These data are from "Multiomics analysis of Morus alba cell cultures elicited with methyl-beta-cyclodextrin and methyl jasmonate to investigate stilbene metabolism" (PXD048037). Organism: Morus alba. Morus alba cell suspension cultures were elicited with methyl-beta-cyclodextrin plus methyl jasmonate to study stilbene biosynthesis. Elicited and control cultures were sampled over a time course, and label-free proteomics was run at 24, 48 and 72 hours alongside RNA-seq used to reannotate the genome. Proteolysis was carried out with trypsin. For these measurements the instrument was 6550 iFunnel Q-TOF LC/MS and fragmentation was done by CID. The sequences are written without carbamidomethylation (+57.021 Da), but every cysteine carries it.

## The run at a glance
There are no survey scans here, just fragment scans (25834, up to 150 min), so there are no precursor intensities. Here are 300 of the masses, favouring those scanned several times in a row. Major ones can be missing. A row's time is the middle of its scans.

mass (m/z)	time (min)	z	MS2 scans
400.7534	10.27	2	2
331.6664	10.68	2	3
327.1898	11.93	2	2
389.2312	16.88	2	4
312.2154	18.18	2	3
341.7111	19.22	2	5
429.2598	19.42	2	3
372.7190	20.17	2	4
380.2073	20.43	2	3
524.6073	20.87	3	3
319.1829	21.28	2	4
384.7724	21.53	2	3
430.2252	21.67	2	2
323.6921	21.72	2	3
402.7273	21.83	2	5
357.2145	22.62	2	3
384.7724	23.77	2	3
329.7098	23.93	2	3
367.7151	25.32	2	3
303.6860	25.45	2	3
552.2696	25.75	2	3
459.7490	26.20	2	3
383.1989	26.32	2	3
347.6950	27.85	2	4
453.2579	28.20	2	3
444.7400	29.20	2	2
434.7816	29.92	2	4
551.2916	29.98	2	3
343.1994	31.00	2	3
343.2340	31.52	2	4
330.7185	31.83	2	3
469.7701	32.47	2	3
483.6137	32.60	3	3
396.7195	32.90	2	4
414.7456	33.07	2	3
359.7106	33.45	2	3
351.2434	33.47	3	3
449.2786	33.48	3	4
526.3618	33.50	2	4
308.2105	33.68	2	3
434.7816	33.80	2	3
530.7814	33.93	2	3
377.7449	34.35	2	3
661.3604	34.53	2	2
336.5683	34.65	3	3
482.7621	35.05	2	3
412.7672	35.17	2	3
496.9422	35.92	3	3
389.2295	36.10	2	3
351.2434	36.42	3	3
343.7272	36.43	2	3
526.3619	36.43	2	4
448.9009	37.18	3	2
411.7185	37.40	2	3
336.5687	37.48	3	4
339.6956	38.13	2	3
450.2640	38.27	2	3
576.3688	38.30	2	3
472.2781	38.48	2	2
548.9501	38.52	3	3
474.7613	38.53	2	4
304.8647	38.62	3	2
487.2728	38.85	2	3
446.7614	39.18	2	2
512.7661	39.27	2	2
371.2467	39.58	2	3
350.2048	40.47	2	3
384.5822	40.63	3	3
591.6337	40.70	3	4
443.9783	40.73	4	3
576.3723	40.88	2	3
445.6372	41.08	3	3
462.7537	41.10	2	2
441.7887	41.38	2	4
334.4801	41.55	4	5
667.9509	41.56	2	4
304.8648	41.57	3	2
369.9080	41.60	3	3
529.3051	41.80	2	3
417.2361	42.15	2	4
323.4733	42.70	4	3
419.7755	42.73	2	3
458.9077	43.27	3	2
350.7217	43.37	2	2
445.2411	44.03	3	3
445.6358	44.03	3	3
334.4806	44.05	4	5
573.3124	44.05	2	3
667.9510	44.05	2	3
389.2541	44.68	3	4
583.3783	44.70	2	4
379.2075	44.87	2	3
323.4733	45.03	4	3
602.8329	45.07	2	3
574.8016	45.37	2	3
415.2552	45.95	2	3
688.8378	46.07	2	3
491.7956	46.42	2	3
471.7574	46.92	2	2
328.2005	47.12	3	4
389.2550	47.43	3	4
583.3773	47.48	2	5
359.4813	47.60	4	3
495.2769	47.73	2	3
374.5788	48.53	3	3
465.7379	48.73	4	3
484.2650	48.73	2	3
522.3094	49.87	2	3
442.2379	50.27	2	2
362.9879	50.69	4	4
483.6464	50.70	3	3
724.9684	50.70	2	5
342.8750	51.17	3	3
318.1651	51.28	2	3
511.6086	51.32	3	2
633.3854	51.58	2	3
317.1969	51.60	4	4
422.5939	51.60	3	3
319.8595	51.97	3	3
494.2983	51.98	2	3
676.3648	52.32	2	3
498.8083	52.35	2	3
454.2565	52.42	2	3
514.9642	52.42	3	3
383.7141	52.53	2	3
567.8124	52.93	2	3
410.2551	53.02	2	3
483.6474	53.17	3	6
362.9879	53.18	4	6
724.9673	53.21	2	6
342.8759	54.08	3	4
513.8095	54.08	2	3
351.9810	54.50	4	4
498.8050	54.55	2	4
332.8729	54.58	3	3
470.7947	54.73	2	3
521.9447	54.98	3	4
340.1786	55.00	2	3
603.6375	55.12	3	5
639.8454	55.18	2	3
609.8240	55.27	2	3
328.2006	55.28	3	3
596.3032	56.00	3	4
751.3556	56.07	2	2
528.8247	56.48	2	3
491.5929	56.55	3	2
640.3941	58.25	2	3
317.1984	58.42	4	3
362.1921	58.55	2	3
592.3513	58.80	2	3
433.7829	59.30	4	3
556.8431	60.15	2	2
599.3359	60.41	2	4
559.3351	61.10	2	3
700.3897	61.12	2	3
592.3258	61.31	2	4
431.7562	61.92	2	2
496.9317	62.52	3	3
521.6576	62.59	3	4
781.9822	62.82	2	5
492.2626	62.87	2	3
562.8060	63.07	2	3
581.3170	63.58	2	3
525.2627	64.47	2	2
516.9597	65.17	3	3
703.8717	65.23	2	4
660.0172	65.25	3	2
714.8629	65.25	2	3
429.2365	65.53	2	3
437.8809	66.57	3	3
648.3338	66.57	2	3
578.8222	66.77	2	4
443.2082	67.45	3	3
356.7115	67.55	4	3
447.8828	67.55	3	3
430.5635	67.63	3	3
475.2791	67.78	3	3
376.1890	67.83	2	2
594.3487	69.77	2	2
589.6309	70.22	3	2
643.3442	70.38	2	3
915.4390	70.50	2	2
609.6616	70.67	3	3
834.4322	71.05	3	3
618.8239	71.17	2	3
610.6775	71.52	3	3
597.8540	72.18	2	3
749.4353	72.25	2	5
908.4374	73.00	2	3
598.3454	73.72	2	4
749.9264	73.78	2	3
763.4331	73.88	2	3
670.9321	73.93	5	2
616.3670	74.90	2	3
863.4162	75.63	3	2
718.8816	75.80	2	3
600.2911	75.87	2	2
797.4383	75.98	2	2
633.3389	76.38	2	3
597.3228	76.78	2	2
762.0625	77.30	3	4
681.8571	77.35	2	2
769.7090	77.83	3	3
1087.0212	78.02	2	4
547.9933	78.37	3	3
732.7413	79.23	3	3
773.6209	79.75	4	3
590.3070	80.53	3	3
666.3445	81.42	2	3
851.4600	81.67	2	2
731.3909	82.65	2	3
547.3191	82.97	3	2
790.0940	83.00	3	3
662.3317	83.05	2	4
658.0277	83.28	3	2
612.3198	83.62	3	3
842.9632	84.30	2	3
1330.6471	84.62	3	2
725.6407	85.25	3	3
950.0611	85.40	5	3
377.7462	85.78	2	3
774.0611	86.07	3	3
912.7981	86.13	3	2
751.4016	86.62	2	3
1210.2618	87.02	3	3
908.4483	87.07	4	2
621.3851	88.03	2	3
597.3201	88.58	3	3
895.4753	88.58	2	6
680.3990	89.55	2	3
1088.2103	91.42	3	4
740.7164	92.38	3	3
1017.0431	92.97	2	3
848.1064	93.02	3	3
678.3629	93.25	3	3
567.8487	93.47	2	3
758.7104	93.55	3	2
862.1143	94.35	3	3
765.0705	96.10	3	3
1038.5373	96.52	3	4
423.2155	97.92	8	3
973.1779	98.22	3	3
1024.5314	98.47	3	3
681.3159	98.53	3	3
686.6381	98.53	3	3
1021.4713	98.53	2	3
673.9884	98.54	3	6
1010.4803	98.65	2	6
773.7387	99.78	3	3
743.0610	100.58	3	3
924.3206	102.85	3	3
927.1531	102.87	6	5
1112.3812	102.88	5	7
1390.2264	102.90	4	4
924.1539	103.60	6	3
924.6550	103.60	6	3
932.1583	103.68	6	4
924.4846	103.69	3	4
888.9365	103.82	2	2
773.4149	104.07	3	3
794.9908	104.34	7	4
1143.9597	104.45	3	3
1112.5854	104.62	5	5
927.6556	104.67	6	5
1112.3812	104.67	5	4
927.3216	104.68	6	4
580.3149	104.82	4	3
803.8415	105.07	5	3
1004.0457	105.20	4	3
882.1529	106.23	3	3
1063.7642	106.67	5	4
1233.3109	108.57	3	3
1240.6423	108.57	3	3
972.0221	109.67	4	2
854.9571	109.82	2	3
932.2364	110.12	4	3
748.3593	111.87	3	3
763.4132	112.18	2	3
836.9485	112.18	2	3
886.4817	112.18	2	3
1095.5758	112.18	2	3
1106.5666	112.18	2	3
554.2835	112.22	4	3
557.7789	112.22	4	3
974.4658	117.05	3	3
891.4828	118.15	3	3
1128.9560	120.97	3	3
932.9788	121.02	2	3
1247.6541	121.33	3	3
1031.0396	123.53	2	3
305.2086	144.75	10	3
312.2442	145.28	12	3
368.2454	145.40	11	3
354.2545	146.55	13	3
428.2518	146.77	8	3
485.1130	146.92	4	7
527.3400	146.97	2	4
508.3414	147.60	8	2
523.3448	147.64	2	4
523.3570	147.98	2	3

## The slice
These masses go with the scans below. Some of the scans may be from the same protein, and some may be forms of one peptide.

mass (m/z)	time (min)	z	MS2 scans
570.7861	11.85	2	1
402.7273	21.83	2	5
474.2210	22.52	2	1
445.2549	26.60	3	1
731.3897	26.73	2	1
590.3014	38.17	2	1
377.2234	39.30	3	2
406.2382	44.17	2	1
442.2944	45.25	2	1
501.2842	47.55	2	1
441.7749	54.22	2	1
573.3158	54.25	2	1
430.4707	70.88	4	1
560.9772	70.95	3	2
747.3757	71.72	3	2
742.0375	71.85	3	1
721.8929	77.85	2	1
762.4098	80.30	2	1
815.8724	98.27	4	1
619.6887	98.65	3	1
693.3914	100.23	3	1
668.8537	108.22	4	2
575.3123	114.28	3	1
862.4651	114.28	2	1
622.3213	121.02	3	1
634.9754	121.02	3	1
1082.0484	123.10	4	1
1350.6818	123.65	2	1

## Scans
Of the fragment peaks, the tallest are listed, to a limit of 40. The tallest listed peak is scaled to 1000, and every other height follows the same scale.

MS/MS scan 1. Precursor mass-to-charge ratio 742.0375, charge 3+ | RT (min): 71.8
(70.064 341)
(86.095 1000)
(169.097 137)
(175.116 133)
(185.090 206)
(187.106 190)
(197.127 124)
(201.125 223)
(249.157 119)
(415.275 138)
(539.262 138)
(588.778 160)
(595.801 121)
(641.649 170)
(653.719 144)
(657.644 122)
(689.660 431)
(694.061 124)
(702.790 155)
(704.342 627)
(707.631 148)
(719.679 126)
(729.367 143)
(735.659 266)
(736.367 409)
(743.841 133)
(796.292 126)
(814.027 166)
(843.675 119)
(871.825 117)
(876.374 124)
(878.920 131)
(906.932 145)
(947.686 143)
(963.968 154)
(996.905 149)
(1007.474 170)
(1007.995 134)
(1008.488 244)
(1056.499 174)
Likeliest peptide: not identified

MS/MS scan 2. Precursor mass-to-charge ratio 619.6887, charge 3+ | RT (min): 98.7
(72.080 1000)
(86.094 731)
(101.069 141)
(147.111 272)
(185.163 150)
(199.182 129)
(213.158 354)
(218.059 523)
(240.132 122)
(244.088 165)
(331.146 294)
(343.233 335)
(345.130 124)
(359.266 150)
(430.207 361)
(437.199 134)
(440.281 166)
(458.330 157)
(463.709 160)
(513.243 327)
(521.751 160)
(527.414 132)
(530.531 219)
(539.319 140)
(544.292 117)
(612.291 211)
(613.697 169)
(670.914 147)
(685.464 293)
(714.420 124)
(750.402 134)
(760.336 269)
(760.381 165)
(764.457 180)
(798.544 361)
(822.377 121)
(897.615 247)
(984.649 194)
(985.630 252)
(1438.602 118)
Likeliest peptide: GCIVSQDLSVLNLVIVK (high, 99%)
From: non-specific serine/threonine protein kinase (L484_012739, W9RID5, Morus notabilis)
Fragment matches: V immonium (72.080); L/I immonium (86.094); y1 (147.111); int(IV-CO) (185.163); int(IV) (213.158); b2 (218.059); b3 (331.146); y6²⁺ (343.233); y3 (359.266); b4 (430.207); y4 (458.330); p-H2O³⁺ (613.697); y12²⁺ (670.914); y6 (685.464); y13²⁺ (714.420); b7 (760.336); y7 (798.544); y8 (897.615); y9 (984.649)

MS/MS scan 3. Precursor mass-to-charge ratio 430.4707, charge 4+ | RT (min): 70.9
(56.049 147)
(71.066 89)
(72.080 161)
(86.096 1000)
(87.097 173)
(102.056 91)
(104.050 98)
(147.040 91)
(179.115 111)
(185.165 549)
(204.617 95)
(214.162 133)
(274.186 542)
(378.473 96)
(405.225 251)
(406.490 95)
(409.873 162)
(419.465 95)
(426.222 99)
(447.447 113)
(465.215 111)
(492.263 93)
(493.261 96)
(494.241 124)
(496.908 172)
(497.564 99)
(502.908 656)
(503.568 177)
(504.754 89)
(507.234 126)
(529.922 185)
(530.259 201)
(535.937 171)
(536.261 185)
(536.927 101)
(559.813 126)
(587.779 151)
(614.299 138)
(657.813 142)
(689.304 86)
Likeliest peptide: no confident match

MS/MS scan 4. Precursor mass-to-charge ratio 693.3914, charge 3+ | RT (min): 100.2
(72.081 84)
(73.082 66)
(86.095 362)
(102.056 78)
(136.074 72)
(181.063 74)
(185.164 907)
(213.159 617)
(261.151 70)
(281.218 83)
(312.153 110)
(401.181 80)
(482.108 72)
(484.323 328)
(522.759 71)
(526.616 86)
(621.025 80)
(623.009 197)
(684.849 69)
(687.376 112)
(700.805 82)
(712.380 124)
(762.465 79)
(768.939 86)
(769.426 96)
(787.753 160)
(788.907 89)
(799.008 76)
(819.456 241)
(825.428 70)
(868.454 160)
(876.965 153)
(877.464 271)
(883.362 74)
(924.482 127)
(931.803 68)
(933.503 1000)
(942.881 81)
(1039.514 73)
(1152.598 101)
Likeliest peptide: LVLDTLASILHSESDPLVR (fairly high, 90%)
From: TBCC domain-containing protein 1 (L484_028048, W9SIC9, Morus notabilis)
Fragment matches: V immonium (72.081); L/I immonium (86.095); E immonium (102.056); a2 (185.164); b2 (213.159); y4 (484.323); p-H2O³⁺ (687.376); y13²⁺ (712.380); b15-H2O²⁺ (788.907); y16²⁺ (876.965); y16²⁺+i (877.464); y17²⁺ (933.503); y9 (1039.514); y10 (1152.598)

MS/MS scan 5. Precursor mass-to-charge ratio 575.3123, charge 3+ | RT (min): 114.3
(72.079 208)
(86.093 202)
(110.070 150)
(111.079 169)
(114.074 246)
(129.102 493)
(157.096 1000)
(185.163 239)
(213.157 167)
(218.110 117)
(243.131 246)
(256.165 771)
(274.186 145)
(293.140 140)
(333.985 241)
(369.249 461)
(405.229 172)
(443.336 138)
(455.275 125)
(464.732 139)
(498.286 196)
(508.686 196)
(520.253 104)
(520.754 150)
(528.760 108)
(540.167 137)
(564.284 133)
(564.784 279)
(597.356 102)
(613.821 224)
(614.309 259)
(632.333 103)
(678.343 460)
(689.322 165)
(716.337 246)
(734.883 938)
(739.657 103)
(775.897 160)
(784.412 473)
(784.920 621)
Likeliest peptide: (carb)-LVLEVAQHLGESMVR (fairly high, 90%)
From: ATP synthase subunit beta (L484_025862, W9R2H6, Morus notabilis)
Fragment matches: V immonium (72.079); H immonium (110.070); a1 (129.102); b1 (157.096); int(VL-CO) (185.163); int(VL) (213.157); b2 (256.165); y2 (274.186); b3 (369.249); y3 (405.229); y8²⁺ (464.732); b4 (498.286); y9-NH3²⁺ (520.253); y9²⁺ (528.760); y10²⁺ (564.284); b5 (597.356); y11²⁺ (613.821); y12²⁺ (678.343); y13²⁺ (734.883); y14-NH3²⁺ (775.897); y14²⁺ (784.412); y14²⁺+i (784.920)

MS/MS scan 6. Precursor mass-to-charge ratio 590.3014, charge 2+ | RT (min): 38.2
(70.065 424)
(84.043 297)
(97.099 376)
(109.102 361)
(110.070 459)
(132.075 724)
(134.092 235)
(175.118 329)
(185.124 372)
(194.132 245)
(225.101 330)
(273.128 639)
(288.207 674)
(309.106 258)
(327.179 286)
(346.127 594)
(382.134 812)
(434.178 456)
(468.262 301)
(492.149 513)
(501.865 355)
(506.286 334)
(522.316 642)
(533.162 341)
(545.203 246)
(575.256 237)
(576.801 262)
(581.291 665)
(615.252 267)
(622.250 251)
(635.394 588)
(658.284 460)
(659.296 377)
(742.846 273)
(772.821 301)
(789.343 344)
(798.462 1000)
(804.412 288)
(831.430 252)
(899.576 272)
Likeliest peptide: (fo)-TDHYLPIHR (medium, 65%); else T(fo)DHYLPIHR (very low, 20%)
From: ATP synthase subunit beta (L484_025862, W9R2H6, Morus notabilis)
Fragment matches for the leading candidate: P immonium (70.065); H immonium (110.070); y1 (175.118); b3 (382.134); y7²⁺ (468.262); y4 (522.316); b4 (545.203); p-H2O²⁺ (581.291); y5 (635.394); b5 (658.284); y6 (798.462)

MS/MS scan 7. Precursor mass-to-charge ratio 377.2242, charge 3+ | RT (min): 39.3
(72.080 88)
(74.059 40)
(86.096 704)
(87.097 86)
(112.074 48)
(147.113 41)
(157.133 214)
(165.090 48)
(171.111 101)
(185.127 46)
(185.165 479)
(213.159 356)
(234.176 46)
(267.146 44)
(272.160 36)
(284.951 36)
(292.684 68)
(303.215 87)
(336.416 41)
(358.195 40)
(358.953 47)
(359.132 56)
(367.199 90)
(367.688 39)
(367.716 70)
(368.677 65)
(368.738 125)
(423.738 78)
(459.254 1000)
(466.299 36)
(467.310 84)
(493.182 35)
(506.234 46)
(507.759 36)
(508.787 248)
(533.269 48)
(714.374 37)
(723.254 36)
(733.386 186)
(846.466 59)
Likeliest peptide: IVAISLDDRK (high, 99%)
From: inorganic diphosphatase (L484_010420, W9QRG5, Morus notabilis)
Fragment matches: V immonium (72.080); y1²⁺ (74.059); L/I immonium (86.096); y1 (147.113); int(AI-CO) (157.133); int(VA) (171.111); int(AI) (185.127); a2 (185.165); b2 (213.159); int(AIS) (272.160); y2 (303.215); y6-H2O²⁺ (358.195); y6²⁺ (367.199); y7²⁺ (423.738); y8²⁺ (459.254); b5-H2O (466.299); y9²⁺ (508.787); y4 (533.269); y6 (733.386); y7 (846.466)

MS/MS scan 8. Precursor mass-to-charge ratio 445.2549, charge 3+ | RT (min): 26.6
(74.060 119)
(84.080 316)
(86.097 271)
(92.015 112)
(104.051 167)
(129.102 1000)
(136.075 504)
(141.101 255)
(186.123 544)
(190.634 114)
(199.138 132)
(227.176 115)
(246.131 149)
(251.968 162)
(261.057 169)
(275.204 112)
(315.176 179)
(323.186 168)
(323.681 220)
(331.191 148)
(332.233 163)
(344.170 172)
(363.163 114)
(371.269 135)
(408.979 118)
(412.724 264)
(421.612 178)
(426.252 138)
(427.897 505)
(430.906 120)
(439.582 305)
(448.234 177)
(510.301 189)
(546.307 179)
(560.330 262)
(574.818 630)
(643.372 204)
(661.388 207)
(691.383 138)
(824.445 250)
Likeliest peptide: GKGPGLYTDIGKK (high, 99%)
From: Mitochondrial outer membrane protein porin of 34 kDa (L484_001516, W9QZM5, Morus notabilis)
Fragment matches: y1²⁺ (74.060); K-NH3 immonium (84.080); L/I immonium (86.097); y1-H2O (129.102); Y immonium (136.075); b2 (186.123); y2 (275.204); y6²⁺ (331.191); y3 (332.233); y7²⁺ (412.724); p-NH3³⁺ (439.582); b6 (510.301); y10²⁺ (546.307); y5 (560.330); y11²⁺ (574.818); y6-H2O (643.372); y6 (661.388); y7 (824.445)

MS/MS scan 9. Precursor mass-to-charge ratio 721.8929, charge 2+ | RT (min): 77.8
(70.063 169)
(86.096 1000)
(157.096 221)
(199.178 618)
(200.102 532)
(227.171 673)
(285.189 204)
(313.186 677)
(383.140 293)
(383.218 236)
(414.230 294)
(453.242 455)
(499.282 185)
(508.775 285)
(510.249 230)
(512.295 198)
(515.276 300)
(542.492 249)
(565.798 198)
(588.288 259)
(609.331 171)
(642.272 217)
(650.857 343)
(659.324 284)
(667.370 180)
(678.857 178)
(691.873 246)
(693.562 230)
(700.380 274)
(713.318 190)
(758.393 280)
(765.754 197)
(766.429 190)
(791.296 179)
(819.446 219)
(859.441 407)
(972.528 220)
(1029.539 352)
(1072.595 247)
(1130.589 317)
Likeliest peptide: (carb)-VGLTGLTVAEHFR (fairly high, 90%)
From: ATP synthase subunit beta (L484_025862, W9R2H6, Morus notabilis)
Fragment matches: L/I immonium (86.096); b2 (200.102); a3 (285.189); b3 (313.186); b4 (414.230); b5-H2O (453.242); y9²⁺ (515.276); y10²⁺ (565.798); y4 (588.288); y12²⁺ (650.857); y5 (659.324); b7-H2O (667.370); y6 (758.393); y7 (859.441); y8 (972.528); y9 (1029.539); y10 (1130.589)

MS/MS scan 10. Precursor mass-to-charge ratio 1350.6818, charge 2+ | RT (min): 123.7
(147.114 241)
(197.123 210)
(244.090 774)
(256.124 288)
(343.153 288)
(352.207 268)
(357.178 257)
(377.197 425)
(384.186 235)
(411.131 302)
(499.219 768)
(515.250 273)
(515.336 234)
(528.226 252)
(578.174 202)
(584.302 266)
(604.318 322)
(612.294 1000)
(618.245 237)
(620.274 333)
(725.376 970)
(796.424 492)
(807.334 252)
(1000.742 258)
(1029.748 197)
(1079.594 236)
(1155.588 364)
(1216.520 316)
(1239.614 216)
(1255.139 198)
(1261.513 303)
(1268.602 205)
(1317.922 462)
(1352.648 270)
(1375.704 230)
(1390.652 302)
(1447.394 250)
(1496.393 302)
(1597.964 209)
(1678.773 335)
Likeliest peptide: (fo)-NLQDIIAILGMDELSEDDKLTVAR (low, 40%)
From: ATP synthase subunit beta (L484_025862, W9R2H6, Morus notabilis), if the peptide is right
Fragment matches: b2 (256.124); b3 (384.186); b4 (499.219); a5 (584.302); b5 (612.294); b6 (725.376); b7 (796.424); b10 (1079.594); b23-NH3²⁺ (1255.139); y12 (1375.704); y15 (1678.773)

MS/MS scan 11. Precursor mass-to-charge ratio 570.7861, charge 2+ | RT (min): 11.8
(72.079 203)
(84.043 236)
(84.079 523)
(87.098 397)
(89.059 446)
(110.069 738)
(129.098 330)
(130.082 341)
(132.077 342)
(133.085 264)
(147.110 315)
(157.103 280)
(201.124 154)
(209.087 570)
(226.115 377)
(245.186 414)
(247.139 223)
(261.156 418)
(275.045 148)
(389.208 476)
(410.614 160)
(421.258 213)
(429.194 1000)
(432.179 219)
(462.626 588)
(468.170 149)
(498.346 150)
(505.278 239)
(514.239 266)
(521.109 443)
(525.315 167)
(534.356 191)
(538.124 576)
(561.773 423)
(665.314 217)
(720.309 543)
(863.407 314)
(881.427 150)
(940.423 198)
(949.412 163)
Likeliest peptide: HGLLDESQNK (high, 98%)
From: 40S ribosomal protein S9-2 (L484_006534, W9QV98, Morus notabilis)
Fragment matches: E-H2O immonium (84.043); K-NH3 immonium (84.079); H immonium (110.069); y1 (147.110); y2 (261.156); y3 (389.208); b4 (421.258); p-H2O²⁺ (561.773); b6 (665.314); y6 (720.309)

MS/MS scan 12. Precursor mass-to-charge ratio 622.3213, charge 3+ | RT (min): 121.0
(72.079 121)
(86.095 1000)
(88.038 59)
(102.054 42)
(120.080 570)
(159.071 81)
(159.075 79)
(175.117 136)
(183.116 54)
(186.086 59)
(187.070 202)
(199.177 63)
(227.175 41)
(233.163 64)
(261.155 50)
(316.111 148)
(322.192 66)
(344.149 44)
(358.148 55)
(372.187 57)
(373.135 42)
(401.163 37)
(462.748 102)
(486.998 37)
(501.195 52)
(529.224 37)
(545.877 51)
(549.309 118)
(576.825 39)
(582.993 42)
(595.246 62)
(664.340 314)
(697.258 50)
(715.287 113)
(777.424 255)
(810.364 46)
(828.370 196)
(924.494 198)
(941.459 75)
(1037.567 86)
Likeliest peptide: DAEGQDVLLFIDNIFR (high, 99%)
From: ATP synthase subunit beta (L484_025862, W9R2H6, Morus notabilis)
Fragment matches: V immonium (72.079); L/I immonium (86.095); a1 (88.038); E immonium (102.054); F immonium (120.080); a2 (159.075); y1 (175.117); int(GQ) (186.086); b2 (187.070); int(LL) (227.175); b3 (316.111); y2 (322.192); b4 (373.135); y7²⁺ (462.748); b5 (501.195); y4 (549.309); y5 (664.340); b7 (715.287); y6 (777.424); b8-H2O (810.364); b8 (828.370); y7 (924.494); b9 (941.459); y8 (1037.567)

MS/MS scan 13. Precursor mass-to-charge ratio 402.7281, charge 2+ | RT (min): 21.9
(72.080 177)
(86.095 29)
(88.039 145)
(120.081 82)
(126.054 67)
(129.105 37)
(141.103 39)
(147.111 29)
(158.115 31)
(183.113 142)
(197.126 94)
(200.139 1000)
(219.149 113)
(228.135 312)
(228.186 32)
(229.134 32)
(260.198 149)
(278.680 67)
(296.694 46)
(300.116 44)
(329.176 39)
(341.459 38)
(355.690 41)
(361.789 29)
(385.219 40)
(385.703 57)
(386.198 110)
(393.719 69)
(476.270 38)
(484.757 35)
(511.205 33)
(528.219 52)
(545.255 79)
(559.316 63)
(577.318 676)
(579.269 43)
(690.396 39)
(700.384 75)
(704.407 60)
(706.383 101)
Likeliest peptide: NITTDIK (fairly high, 95%)
From: Mitochondrial outer membrane protein porin of 34 kDa (L484_001516, W9QZM5, Morus notabilis)
Fragment matches: L/I immonium (86.095); D immonium (88.039); y1 (147.111); a2 (200.139); b2 (228.135); y2 (260.198); b3 (329.176); p-H2O²⁺ (393.719); y4 (476.270); b5 (545.255); y5-H2O (559.316); y5 (577.318); y6 (690.396)

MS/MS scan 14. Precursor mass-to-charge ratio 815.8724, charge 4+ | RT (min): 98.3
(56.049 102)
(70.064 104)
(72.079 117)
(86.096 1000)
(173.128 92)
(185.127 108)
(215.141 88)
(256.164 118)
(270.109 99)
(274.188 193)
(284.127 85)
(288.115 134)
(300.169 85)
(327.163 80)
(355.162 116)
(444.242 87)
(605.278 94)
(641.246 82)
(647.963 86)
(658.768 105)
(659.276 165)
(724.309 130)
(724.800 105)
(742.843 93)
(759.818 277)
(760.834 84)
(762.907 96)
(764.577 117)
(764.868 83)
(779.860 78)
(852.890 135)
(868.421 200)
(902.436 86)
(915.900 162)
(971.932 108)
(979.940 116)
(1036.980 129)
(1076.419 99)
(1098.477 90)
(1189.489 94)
Likeliest peptide: ATDLMDDENALLQQALAMSMDDPASSHDVR (fairly high, 90%)
From: 26S proteasome non-ATPase regulatory subunit 4 homolog (L484_026664, W9T0R3, Morus notabilis)
Fragment matches: P immonium (70.064); V immonium (72.079); L/I immonium (86.096); int(AL) (185.127); int(ALA) (256.164); b3-H2O (270.109); y2 (274.188); b3 (288.115); y12²⁺ (658.768); y13²⁺ (724.309); y14²⁺ (759.818); y8 (868.421); y17²⁺ (915.900); y18²⁺ (979.940); b10 (1076.419); y10 (1098.477); b11 (1189.489)

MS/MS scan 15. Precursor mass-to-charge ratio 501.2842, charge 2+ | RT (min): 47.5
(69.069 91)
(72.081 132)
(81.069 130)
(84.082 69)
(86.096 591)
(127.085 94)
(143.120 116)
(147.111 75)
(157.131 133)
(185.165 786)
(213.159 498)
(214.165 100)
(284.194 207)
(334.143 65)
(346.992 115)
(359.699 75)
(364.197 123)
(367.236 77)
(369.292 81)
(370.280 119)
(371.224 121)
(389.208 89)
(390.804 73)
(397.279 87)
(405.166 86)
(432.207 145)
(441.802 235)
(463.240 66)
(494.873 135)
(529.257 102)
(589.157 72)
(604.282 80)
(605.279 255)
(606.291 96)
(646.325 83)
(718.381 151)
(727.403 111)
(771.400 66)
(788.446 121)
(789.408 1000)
Against scan 7, the neutral mass is about 128.10 Da lighter. The peaks in common include that scan's b2. Moved by the same mass: scan 7's y4 to 405.166 (y3 here), y6 to 605.279 (y5 here), y7 to 718.381 (y6 here).
Likeliest peptide: IVAISLDDR (fairly high, 95%)
From: inorganic diphosphatase (L484_010420, W9QRG5, Morus notabilis)
Fragment matches: V immonium (72.081); L/I immonium (86.096); a2 (185.165); b2 (213.159); b3 (284.194); int(VAIS) (371.224); b4 (397.279); y3 (405.166); y5 (605.279); y6 (718.381); y7-H2O (771.400); y7 (789.408)

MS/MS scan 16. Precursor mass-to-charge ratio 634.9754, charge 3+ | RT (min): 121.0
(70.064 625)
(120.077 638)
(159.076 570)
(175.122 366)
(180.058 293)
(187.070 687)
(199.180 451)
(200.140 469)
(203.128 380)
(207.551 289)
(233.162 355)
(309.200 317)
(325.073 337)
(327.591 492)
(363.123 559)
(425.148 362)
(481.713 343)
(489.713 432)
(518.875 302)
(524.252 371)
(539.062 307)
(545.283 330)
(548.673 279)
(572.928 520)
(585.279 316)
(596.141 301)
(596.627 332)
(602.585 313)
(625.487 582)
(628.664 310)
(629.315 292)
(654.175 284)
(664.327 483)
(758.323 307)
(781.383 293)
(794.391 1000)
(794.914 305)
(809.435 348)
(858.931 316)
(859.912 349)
Likeliest peptide: no reliable match

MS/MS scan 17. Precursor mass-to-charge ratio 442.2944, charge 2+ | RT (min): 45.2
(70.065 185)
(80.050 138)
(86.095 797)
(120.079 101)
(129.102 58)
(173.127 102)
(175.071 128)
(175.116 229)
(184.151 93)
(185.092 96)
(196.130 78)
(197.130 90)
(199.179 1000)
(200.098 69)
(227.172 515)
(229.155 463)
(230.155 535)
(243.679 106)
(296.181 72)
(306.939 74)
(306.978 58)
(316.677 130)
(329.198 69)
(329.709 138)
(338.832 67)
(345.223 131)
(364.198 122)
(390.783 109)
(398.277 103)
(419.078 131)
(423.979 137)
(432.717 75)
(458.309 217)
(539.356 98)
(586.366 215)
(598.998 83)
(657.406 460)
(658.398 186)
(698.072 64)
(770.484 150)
Likeliest peptide: LLAQIVAR (fairly high, 90%)
From: RAN GTPase-activating protein 1 (L484_025069, W9QKM4, Morus notabilis)
Fragment matches: L/I immonium (86.095); y1 (175.116); a2 (199.179); b2 (227.172); y3 (345.223); y4 (458.309); b5 (539.356); y5 (586.366); y6 (657.406); y7 (770.484)

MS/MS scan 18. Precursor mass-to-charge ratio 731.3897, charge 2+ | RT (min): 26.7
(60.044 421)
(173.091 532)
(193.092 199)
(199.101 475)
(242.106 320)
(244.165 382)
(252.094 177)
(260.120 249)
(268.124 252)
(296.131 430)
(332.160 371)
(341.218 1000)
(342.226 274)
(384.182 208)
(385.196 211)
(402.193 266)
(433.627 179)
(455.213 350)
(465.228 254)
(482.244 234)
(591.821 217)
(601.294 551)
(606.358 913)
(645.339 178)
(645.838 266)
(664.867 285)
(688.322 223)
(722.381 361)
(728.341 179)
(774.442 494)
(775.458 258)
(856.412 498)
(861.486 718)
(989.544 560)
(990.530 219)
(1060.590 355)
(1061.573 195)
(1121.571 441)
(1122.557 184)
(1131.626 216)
Likeliest peptide: ATSAAAQSPAPPAPPK (high, 99%)
From: ATP synthase subunit beta (L484_025862, W9R2H6, Morus notabilis)
Fragment matches: S immonium (60.044); b2 (173.091); y2 (244.165); b3 (260.120); y3 (341.218); b5-H2O (384.182); b5 (402.193); b7 (601.294); y6 (606.358); y14²⁺ (645.339); y14²⁺+i (645.838); b8 (688.322); p-H2O²⁺ (722.381); y8 (774.442); b10 (856.412); y9 (861.486); y10 (989.544); y11 (1060.590); b13 (1121.571); y12 (1131.626)

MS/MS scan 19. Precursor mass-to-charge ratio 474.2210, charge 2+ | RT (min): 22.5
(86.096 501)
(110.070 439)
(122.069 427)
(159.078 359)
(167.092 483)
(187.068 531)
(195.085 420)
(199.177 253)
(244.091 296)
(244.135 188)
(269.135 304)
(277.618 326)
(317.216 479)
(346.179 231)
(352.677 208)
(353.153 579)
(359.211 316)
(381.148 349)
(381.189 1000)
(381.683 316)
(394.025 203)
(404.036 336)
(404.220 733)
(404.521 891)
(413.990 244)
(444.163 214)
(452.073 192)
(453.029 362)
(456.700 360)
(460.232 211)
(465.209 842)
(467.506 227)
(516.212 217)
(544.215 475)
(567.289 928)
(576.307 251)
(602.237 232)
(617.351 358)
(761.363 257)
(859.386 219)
Likeliest peptide: GEGHYGTAR (fairly high, 95%)
From: ATP synthase subunit beta (L484_025862, W9R2H6, Morus notabilis)
Fragment matches: H immonium (110.070); a2 (159.078); int(GH-CO) (167.092); b2 (187.068); int(GH) (195.085); b3 (244.091); y6²⁺ (352.677); a4 (353.153); b4 (381.148); y7²⁺ (381.189); y4 (404.220); p-H2O²⁺ (465.209); b5 (544.215); y5 (567.289); y7 (761.363)

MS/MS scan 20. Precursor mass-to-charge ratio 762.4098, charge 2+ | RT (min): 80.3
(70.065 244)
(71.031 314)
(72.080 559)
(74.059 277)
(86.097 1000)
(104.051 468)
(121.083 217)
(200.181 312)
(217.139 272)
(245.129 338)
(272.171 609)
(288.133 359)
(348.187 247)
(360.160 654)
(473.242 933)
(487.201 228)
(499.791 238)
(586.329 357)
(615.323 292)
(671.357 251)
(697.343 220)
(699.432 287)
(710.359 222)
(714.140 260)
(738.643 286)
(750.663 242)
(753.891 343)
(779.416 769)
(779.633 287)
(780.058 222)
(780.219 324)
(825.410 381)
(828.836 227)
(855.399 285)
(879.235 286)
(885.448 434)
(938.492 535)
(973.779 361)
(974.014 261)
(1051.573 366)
Likeliest peptide: LMDIIINSLYSNK (high, 99%)
From: Endoplasmin homolog (L484_021880, W9SBY5, Morus notabilis)
Fragment matches: L/I immonium (86.097); M immonium (104.051); a2 (217.139); b2 (245.129); y3 (348.187); b3 (360.160); b4 (473.242); b5 (586.329); y12-NH3²⁺ (697.343); p-NH3²⁺ (753.891); y7 (825.410); y8 (938.492); y9 (1051.573)

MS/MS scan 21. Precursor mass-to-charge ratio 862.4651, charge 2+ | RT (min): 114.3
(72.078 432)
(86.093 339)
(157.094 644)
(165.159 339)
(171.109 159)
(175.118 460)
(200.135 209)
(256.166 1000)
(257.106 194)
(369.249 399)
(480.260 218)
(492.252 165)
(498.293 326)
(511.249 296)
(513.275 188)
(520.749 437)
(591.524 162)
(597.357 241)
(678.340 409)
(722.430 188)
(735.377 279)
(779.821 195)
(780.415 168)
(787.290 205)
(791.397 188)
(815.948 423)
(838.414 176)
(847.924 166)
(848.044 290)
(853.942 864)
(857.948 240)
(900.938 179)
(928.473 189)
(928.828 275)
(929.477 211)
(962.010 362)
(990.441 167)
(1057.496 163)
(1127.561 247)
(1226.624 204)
The same neutral mass as scan 5, in a different charge state and at about the same time. Recurring here: scan 5's b1, b2, b3, b4, b5 and y12²⁺.
Likeliest peptide: (carb)-LVLEVAQHLGESMVR (fairly high, 90%)
From: ATP synthase subunit beta (L484_025862, W9R2H6, Morus notabilis)
Fragment matches: V immonium (72.078); b1 (157.094); y1 (175.118); b2 (256.166); b3 (369.249); y4 (492.252); b4 (498.293); b5 (597.357); y12²⁺ (678.340); y7 (791.397); p-NH3²⁺ (853.942); y8 (928.473); y8+i (929.477); y10 (1127.561); y11 (1226.624)

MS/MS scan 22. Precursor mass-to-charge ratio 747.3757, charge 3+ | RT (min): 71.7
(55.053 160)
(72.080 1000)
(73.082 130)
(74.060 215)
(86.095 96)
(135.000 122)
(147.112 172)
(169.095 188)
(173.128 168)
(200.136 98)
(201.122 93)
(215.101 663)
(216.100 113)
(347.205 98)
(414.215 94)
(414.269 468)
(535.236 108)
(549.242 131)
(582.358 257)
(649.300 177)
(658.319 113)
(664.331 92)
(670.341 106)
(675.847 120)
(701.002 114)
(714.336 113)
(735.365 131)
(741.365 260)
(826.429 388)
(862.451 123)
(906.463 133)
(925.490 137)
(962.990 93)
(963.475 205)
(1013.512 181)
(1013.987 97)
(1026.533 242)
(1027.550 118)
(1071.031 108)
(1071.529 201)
Likeliest peptide: not identified

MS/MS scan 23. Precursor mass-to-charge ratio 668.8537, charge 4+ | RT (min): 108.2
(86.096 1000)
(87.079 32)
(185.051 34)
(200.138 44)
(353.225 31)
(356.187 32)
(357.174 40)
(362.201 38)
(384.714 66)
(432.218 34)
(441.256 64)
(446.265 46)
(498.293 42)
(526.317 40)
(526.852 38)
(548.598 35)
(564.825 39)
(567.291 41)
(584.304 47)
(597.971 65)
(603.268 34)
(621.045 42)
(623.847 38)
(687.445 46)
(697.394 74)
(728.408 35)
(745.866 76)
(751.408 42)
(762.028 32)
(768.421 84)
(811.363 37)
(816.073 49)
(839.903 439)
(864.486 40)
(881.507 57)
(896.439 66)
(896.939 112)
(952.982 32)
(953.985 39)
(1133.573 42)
Likeliest peptide: NLQDIIAILGMDELSEDDKLTVAR (fairly high, 90%)
From: ATP synthase subunit beta (L484_025862, W9R2H6, Morus notabilis)
Fragment matches: L/I immonium (86.096); a2 (200.138); b3 (356.187); int(LQD) (357.174); y4 (446.265); y10²⁺ (567.291); b5 (584.304); y16³⁺ (597.971); y11²⁺ (623.847); y6 (687.445); b6 (697.394); y13²⁺ (745.866); b7-NH3 (751.408); b7 (768.421); y15²⁺ (839.903); b8-NH3 (864.486); b8 (881.507); y16²⁺ (896.439); y16²⁺+i (896.939); y17²⁺ (952.982); y10 (1133.573)

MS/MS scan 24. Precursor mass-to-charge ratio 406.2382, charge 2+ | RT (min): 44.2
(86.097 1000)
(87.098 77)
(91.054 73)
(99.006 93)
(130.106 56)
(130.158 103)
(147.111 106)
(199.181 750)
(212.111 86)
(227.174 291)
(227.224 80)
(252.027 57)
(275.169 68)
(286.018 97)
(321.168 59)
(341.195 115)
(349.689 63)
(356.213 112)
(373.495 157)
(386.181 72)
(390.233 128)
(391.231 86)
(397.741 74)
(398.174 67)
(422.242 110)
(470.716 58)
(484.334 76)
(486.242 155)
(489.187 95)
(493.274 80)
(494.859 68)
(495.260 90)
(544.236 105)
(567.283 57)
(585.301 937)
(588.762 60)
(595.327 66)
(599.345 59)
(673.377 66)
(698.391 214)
Likeliest peptide: LIYFAGK (medium, 65%)
From: Uncharacterized protein ywbO (L484_018167, W9R9J5, Morus notabilis), if the peptide is right
Fragment matches: L/I immonium (86.097); y1 (147.111); a2 (199.181); b2 (227.174); y3 (275.169); y6²⁺ (349.689); b3 (390.233); y4 (422.242); int(IYFA) (495.260); y5 (585.301); y6 (698.391)

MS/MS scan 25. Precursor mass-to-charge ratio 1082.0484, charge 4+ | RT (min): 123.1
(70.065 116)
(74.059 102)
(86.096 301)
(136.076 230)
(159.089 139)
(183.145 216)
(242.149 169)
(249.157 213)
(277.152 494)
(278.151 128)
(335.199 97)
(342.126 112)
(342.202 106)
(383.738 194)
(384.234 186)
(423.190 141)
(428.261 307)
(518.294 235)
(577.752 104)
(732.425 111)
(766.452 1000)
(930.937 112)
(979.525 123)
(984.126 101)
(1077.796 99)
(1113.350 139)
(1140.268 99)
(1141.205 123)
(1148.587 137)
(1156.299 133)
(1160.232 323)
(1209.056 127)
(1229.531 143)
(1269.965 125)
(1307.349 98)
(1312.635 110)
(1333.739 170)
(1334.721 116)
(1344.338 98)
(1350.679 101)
Likeliest peptide: unassigned

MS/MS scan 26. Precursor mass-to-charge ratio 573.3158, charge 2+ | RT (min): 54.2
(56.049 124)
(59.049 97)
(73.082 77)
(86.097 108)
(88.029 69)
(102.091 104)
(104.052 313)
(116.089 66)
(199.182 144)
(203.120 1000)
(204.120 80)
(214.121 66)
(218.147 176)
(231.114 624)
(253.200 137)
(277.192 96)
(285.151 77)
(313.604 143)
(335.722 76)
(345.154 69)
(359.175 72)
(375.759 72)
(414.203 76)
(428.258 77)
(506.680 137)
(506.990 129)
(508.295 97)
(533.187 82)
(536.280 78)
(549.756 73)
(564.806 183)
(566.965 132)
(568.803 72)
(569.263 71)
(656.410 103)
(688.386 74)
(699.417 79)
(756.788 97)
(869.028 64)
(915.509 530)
Likeliest peptide: MVGGIEEVIAK (low, 45%)
From: ATP synthase subunit beta (L484_025862, W9R2H6, Morus notabilis), if the peptide is right
Fragment matches: L/I immonium (86.097); M immonium (104.052); a2 (203.120); y2 (218.147); b2 (231.114); b4 (345.154); p-NH3²⁺ (564.806); b6-H2O (569.263); y6 (688.386); y9 (915.509)

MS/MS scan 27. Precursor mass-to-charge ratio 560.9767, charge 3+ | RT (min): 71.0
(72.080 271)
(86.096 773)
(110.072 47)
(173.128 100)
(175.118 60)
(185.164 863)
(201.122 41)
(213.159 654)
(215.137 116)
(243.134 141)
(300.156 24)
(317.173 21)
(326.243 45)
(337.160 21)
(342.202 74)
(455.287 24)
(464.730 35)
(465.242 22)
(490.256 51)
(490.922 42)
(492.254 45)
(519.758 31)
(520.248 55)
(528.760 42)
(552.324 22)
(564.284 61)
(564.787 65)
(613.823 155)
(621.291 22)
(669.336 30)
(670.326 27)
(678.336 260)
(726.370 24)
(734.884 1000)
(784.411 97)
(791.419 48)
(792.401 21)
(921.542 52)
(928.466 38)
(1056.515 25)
Against scan 5, the neutral mass is about 43.01 Da lighter. The peaks in common include that scan's y8²⁺, y9²⁺, y10²⁺, y11²⁺, y13²⁺ and y14²⁺. Shifted by that mass: that scan's b2 to 213.159, b3 to 326.243, b4 to 455.287.
Likeliest peptide: LVLEVAQHLGESMVR (high, 99%)
From: ATP synthase subunit beta (L484_025862, W9R2H6, Morus notabilis)
Fragment matches: V immonium (72.080); L/I immonium (86.096); H immonium (110.072); y1 (175.118); a2 (185.164); b2 (213.159); int(LE-CO) (215.137); int(LE) (243.134); int(EVA) (300.156); b3 (326.243); int(AQH) (337.160); int(VLE) (342.202); b4 (455.287); y8²⁺ (464.730); y13³⁺ (490.256); y4 (492.254); y9-H2O²⁺ (519.758); y9-NH3²⁺ (520.248); y9²⁺ (528.760); y10²⁺ (564.284); y10²⁺+i (564.787); y11²⁺ (613.823); y5 (621.291); y12-H2O²⁺ (669.336); y6 (678.336); y13-NH3²⁺ (726.370); y13²⁺ (734.884); y14²⁺ (784.411); y7 (791.419); y8 (928.466); y9 (1056.515)

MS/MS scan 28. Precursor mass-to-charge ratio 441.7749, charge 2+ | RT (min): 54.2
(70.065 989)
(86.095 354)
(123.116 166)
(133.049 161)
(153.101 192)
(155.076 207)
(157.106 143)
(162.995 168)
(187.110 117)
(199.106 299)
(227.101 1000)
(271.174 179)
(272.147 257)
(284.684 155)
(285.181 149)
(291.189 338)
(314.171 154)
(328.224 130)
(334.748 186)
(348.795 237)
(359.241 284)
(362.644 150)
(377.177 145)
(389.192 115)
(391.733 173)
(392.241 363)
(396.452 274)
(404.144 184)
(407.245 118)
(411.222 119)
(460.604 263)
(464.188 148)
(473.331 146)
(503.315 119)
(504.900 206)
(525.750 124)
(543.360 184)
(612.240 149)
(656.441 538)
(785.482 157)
Likeliest peptide: PELALALR (high, 98%)
From: 26S proteasome non-ATPase regulatory subunit 4 homolog (L484_026664, W9T0R3, Morus notabilis)
Fragment matches: P immonium (70.065); L/I immonium (86.095); y1-H2O (157.106); a2 (199.106); b2 (227.101); y2-NH3 (271.174); int(ELA) (314.171); y3 (359.241); b4 (411.222); y5 (543.360); y6 (656.441); y7 (785.482)

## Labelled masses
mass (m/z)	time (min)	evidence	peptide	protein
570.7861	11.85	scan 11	HGLLDESQNK	40S ribosomal protein S9-2 (W9QV98)
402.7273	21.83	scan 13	NITTDIK	Mitochondrial outer membrane protein porin of 34 kDa (W9QZM5)
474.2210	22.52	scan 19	GEGHYGTAR	ATP synthase subunit beta (W9R2H6)
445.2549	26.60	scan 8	GKGPGLYTDIGKK	Mitochondrial outer membrane protein porin of 34 kDa (W9QZM5)
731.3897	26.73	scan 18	ATSAAAQSPAPPAPPK	ATP synthase subunit beta (W9R2H6)
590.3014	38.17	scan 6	(fo)-TDHYLPIHR (site uncertain)	ATP synthase subunit beta (W9R2H6)
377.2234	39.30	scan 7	IVAISLDDRK	inorganic diphosphatase (W9QRG5)
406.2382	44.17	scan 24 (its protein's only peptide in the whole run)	LIYFAGK (uncertain)	Uncharacterized protein ywbO (W9R9J5), if the peptide is right (rests on one peptide)
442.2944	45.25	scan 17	LLAQIVAR	RAN GTPase-activating protein 1 (W9QKM4)
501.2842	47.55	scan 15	IVAISLDDR	inorganic diphosphatase (W9QRG5)
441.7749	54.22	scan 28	PELALALR	26S proteasome non-ATPase regulatory subunit 4 homolog (W9T0R3)
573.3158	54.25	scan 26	MVGGIEEVIAK (only a guess)	ATP synthase subunit beta (W9R2H6), if the peptide is right
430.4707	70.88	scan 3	unassigned	-
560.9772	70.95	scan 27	LVLEVAQHLGESMVR	ATP synthase subunit beta (W9R2H6)
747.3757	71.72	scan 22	unassigned	-
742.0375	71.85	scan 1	unassigned	-
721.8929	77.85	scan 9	(carb)-VGLTGLTVAEHFR	ATP synthase subunit beta (W9R2H6)
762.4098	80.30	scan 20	LMDIIINSLYSNK	Endoplasmin homolog (W9SBY5)
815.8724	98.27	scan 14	ATDLMDDENALLQQALAMSMDDPASSHDVR	26S proteasome non-ATPase regulatory subunit 4 homolog (W9T0R3)
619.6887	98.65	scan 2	GCIVSQDLSVLNLVIVK	non-specific serine/threonine protein kinase (W9RID5)
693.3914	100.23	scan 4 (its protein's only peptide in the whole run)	LVLDTLASILHSESDPLVR	TBCC domain-containing protein 1 (W9SIC9) (rests on one peptide)
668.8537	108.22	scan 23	NLQDIIAILGMDELSEDDKLTVAR	ATP synthase subunit beta (W9R2H6)
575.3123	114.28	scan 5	(carb)-LVLEVAQHLGESMVR	ATP synthase subunit beta (W9R2H6)
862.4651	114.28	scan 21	(carb)-LVLEVAQHLGESMVR	ATP synthase subunit beta (W9R2H6)
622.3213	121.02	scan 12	DAEGQDVLLFIDNIFR	ATP synthase subunit beta (W9R2H6)
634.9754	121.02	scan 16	unassigned	-
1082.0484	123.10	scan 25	unassigned	-
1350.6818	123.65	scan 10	(fo)-NLQDIIAILGMDELSEDDKLTVAR (only a guess)	ATP synthase subunit beta (W9R2H6), if the peptide is right

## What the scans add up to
- Scans 5, 6, 9, 12, 18, 19, 21, 23 and 27: 7 peptides of ATP synthase subunit beta (L484_025862, W9R2H6, Morus notabilis). These scans cover residues 51-66, 119-133, 184-192, 308-336, 440-448 and 459-482 of its 555 residues. Scans 10 and 26 may belong here too.
- Scans 7 and 15: 2 peptides of inorganic diphosphatase (L484_010420, W9QRG5, Morus notabilis). These scans cover residues 206-215 of its 297 residues.
- Scans 8 and 13: 2 peptides of Mitochondrial outer membrane protein porin of 34 kDa (L484_001516, W9QZM5, Morus notabilis). These scans cover residues 2-14 and 64-70 of its 276 residues.
- Scans 14 and 28: 2 peptides of 26S proteasome non-ATPase regulatory subunit 4 homolog (L484_026664, W9T0R3, Morus notabilis). These scans cover residues 225-232 and 286-315 of its 405 residues.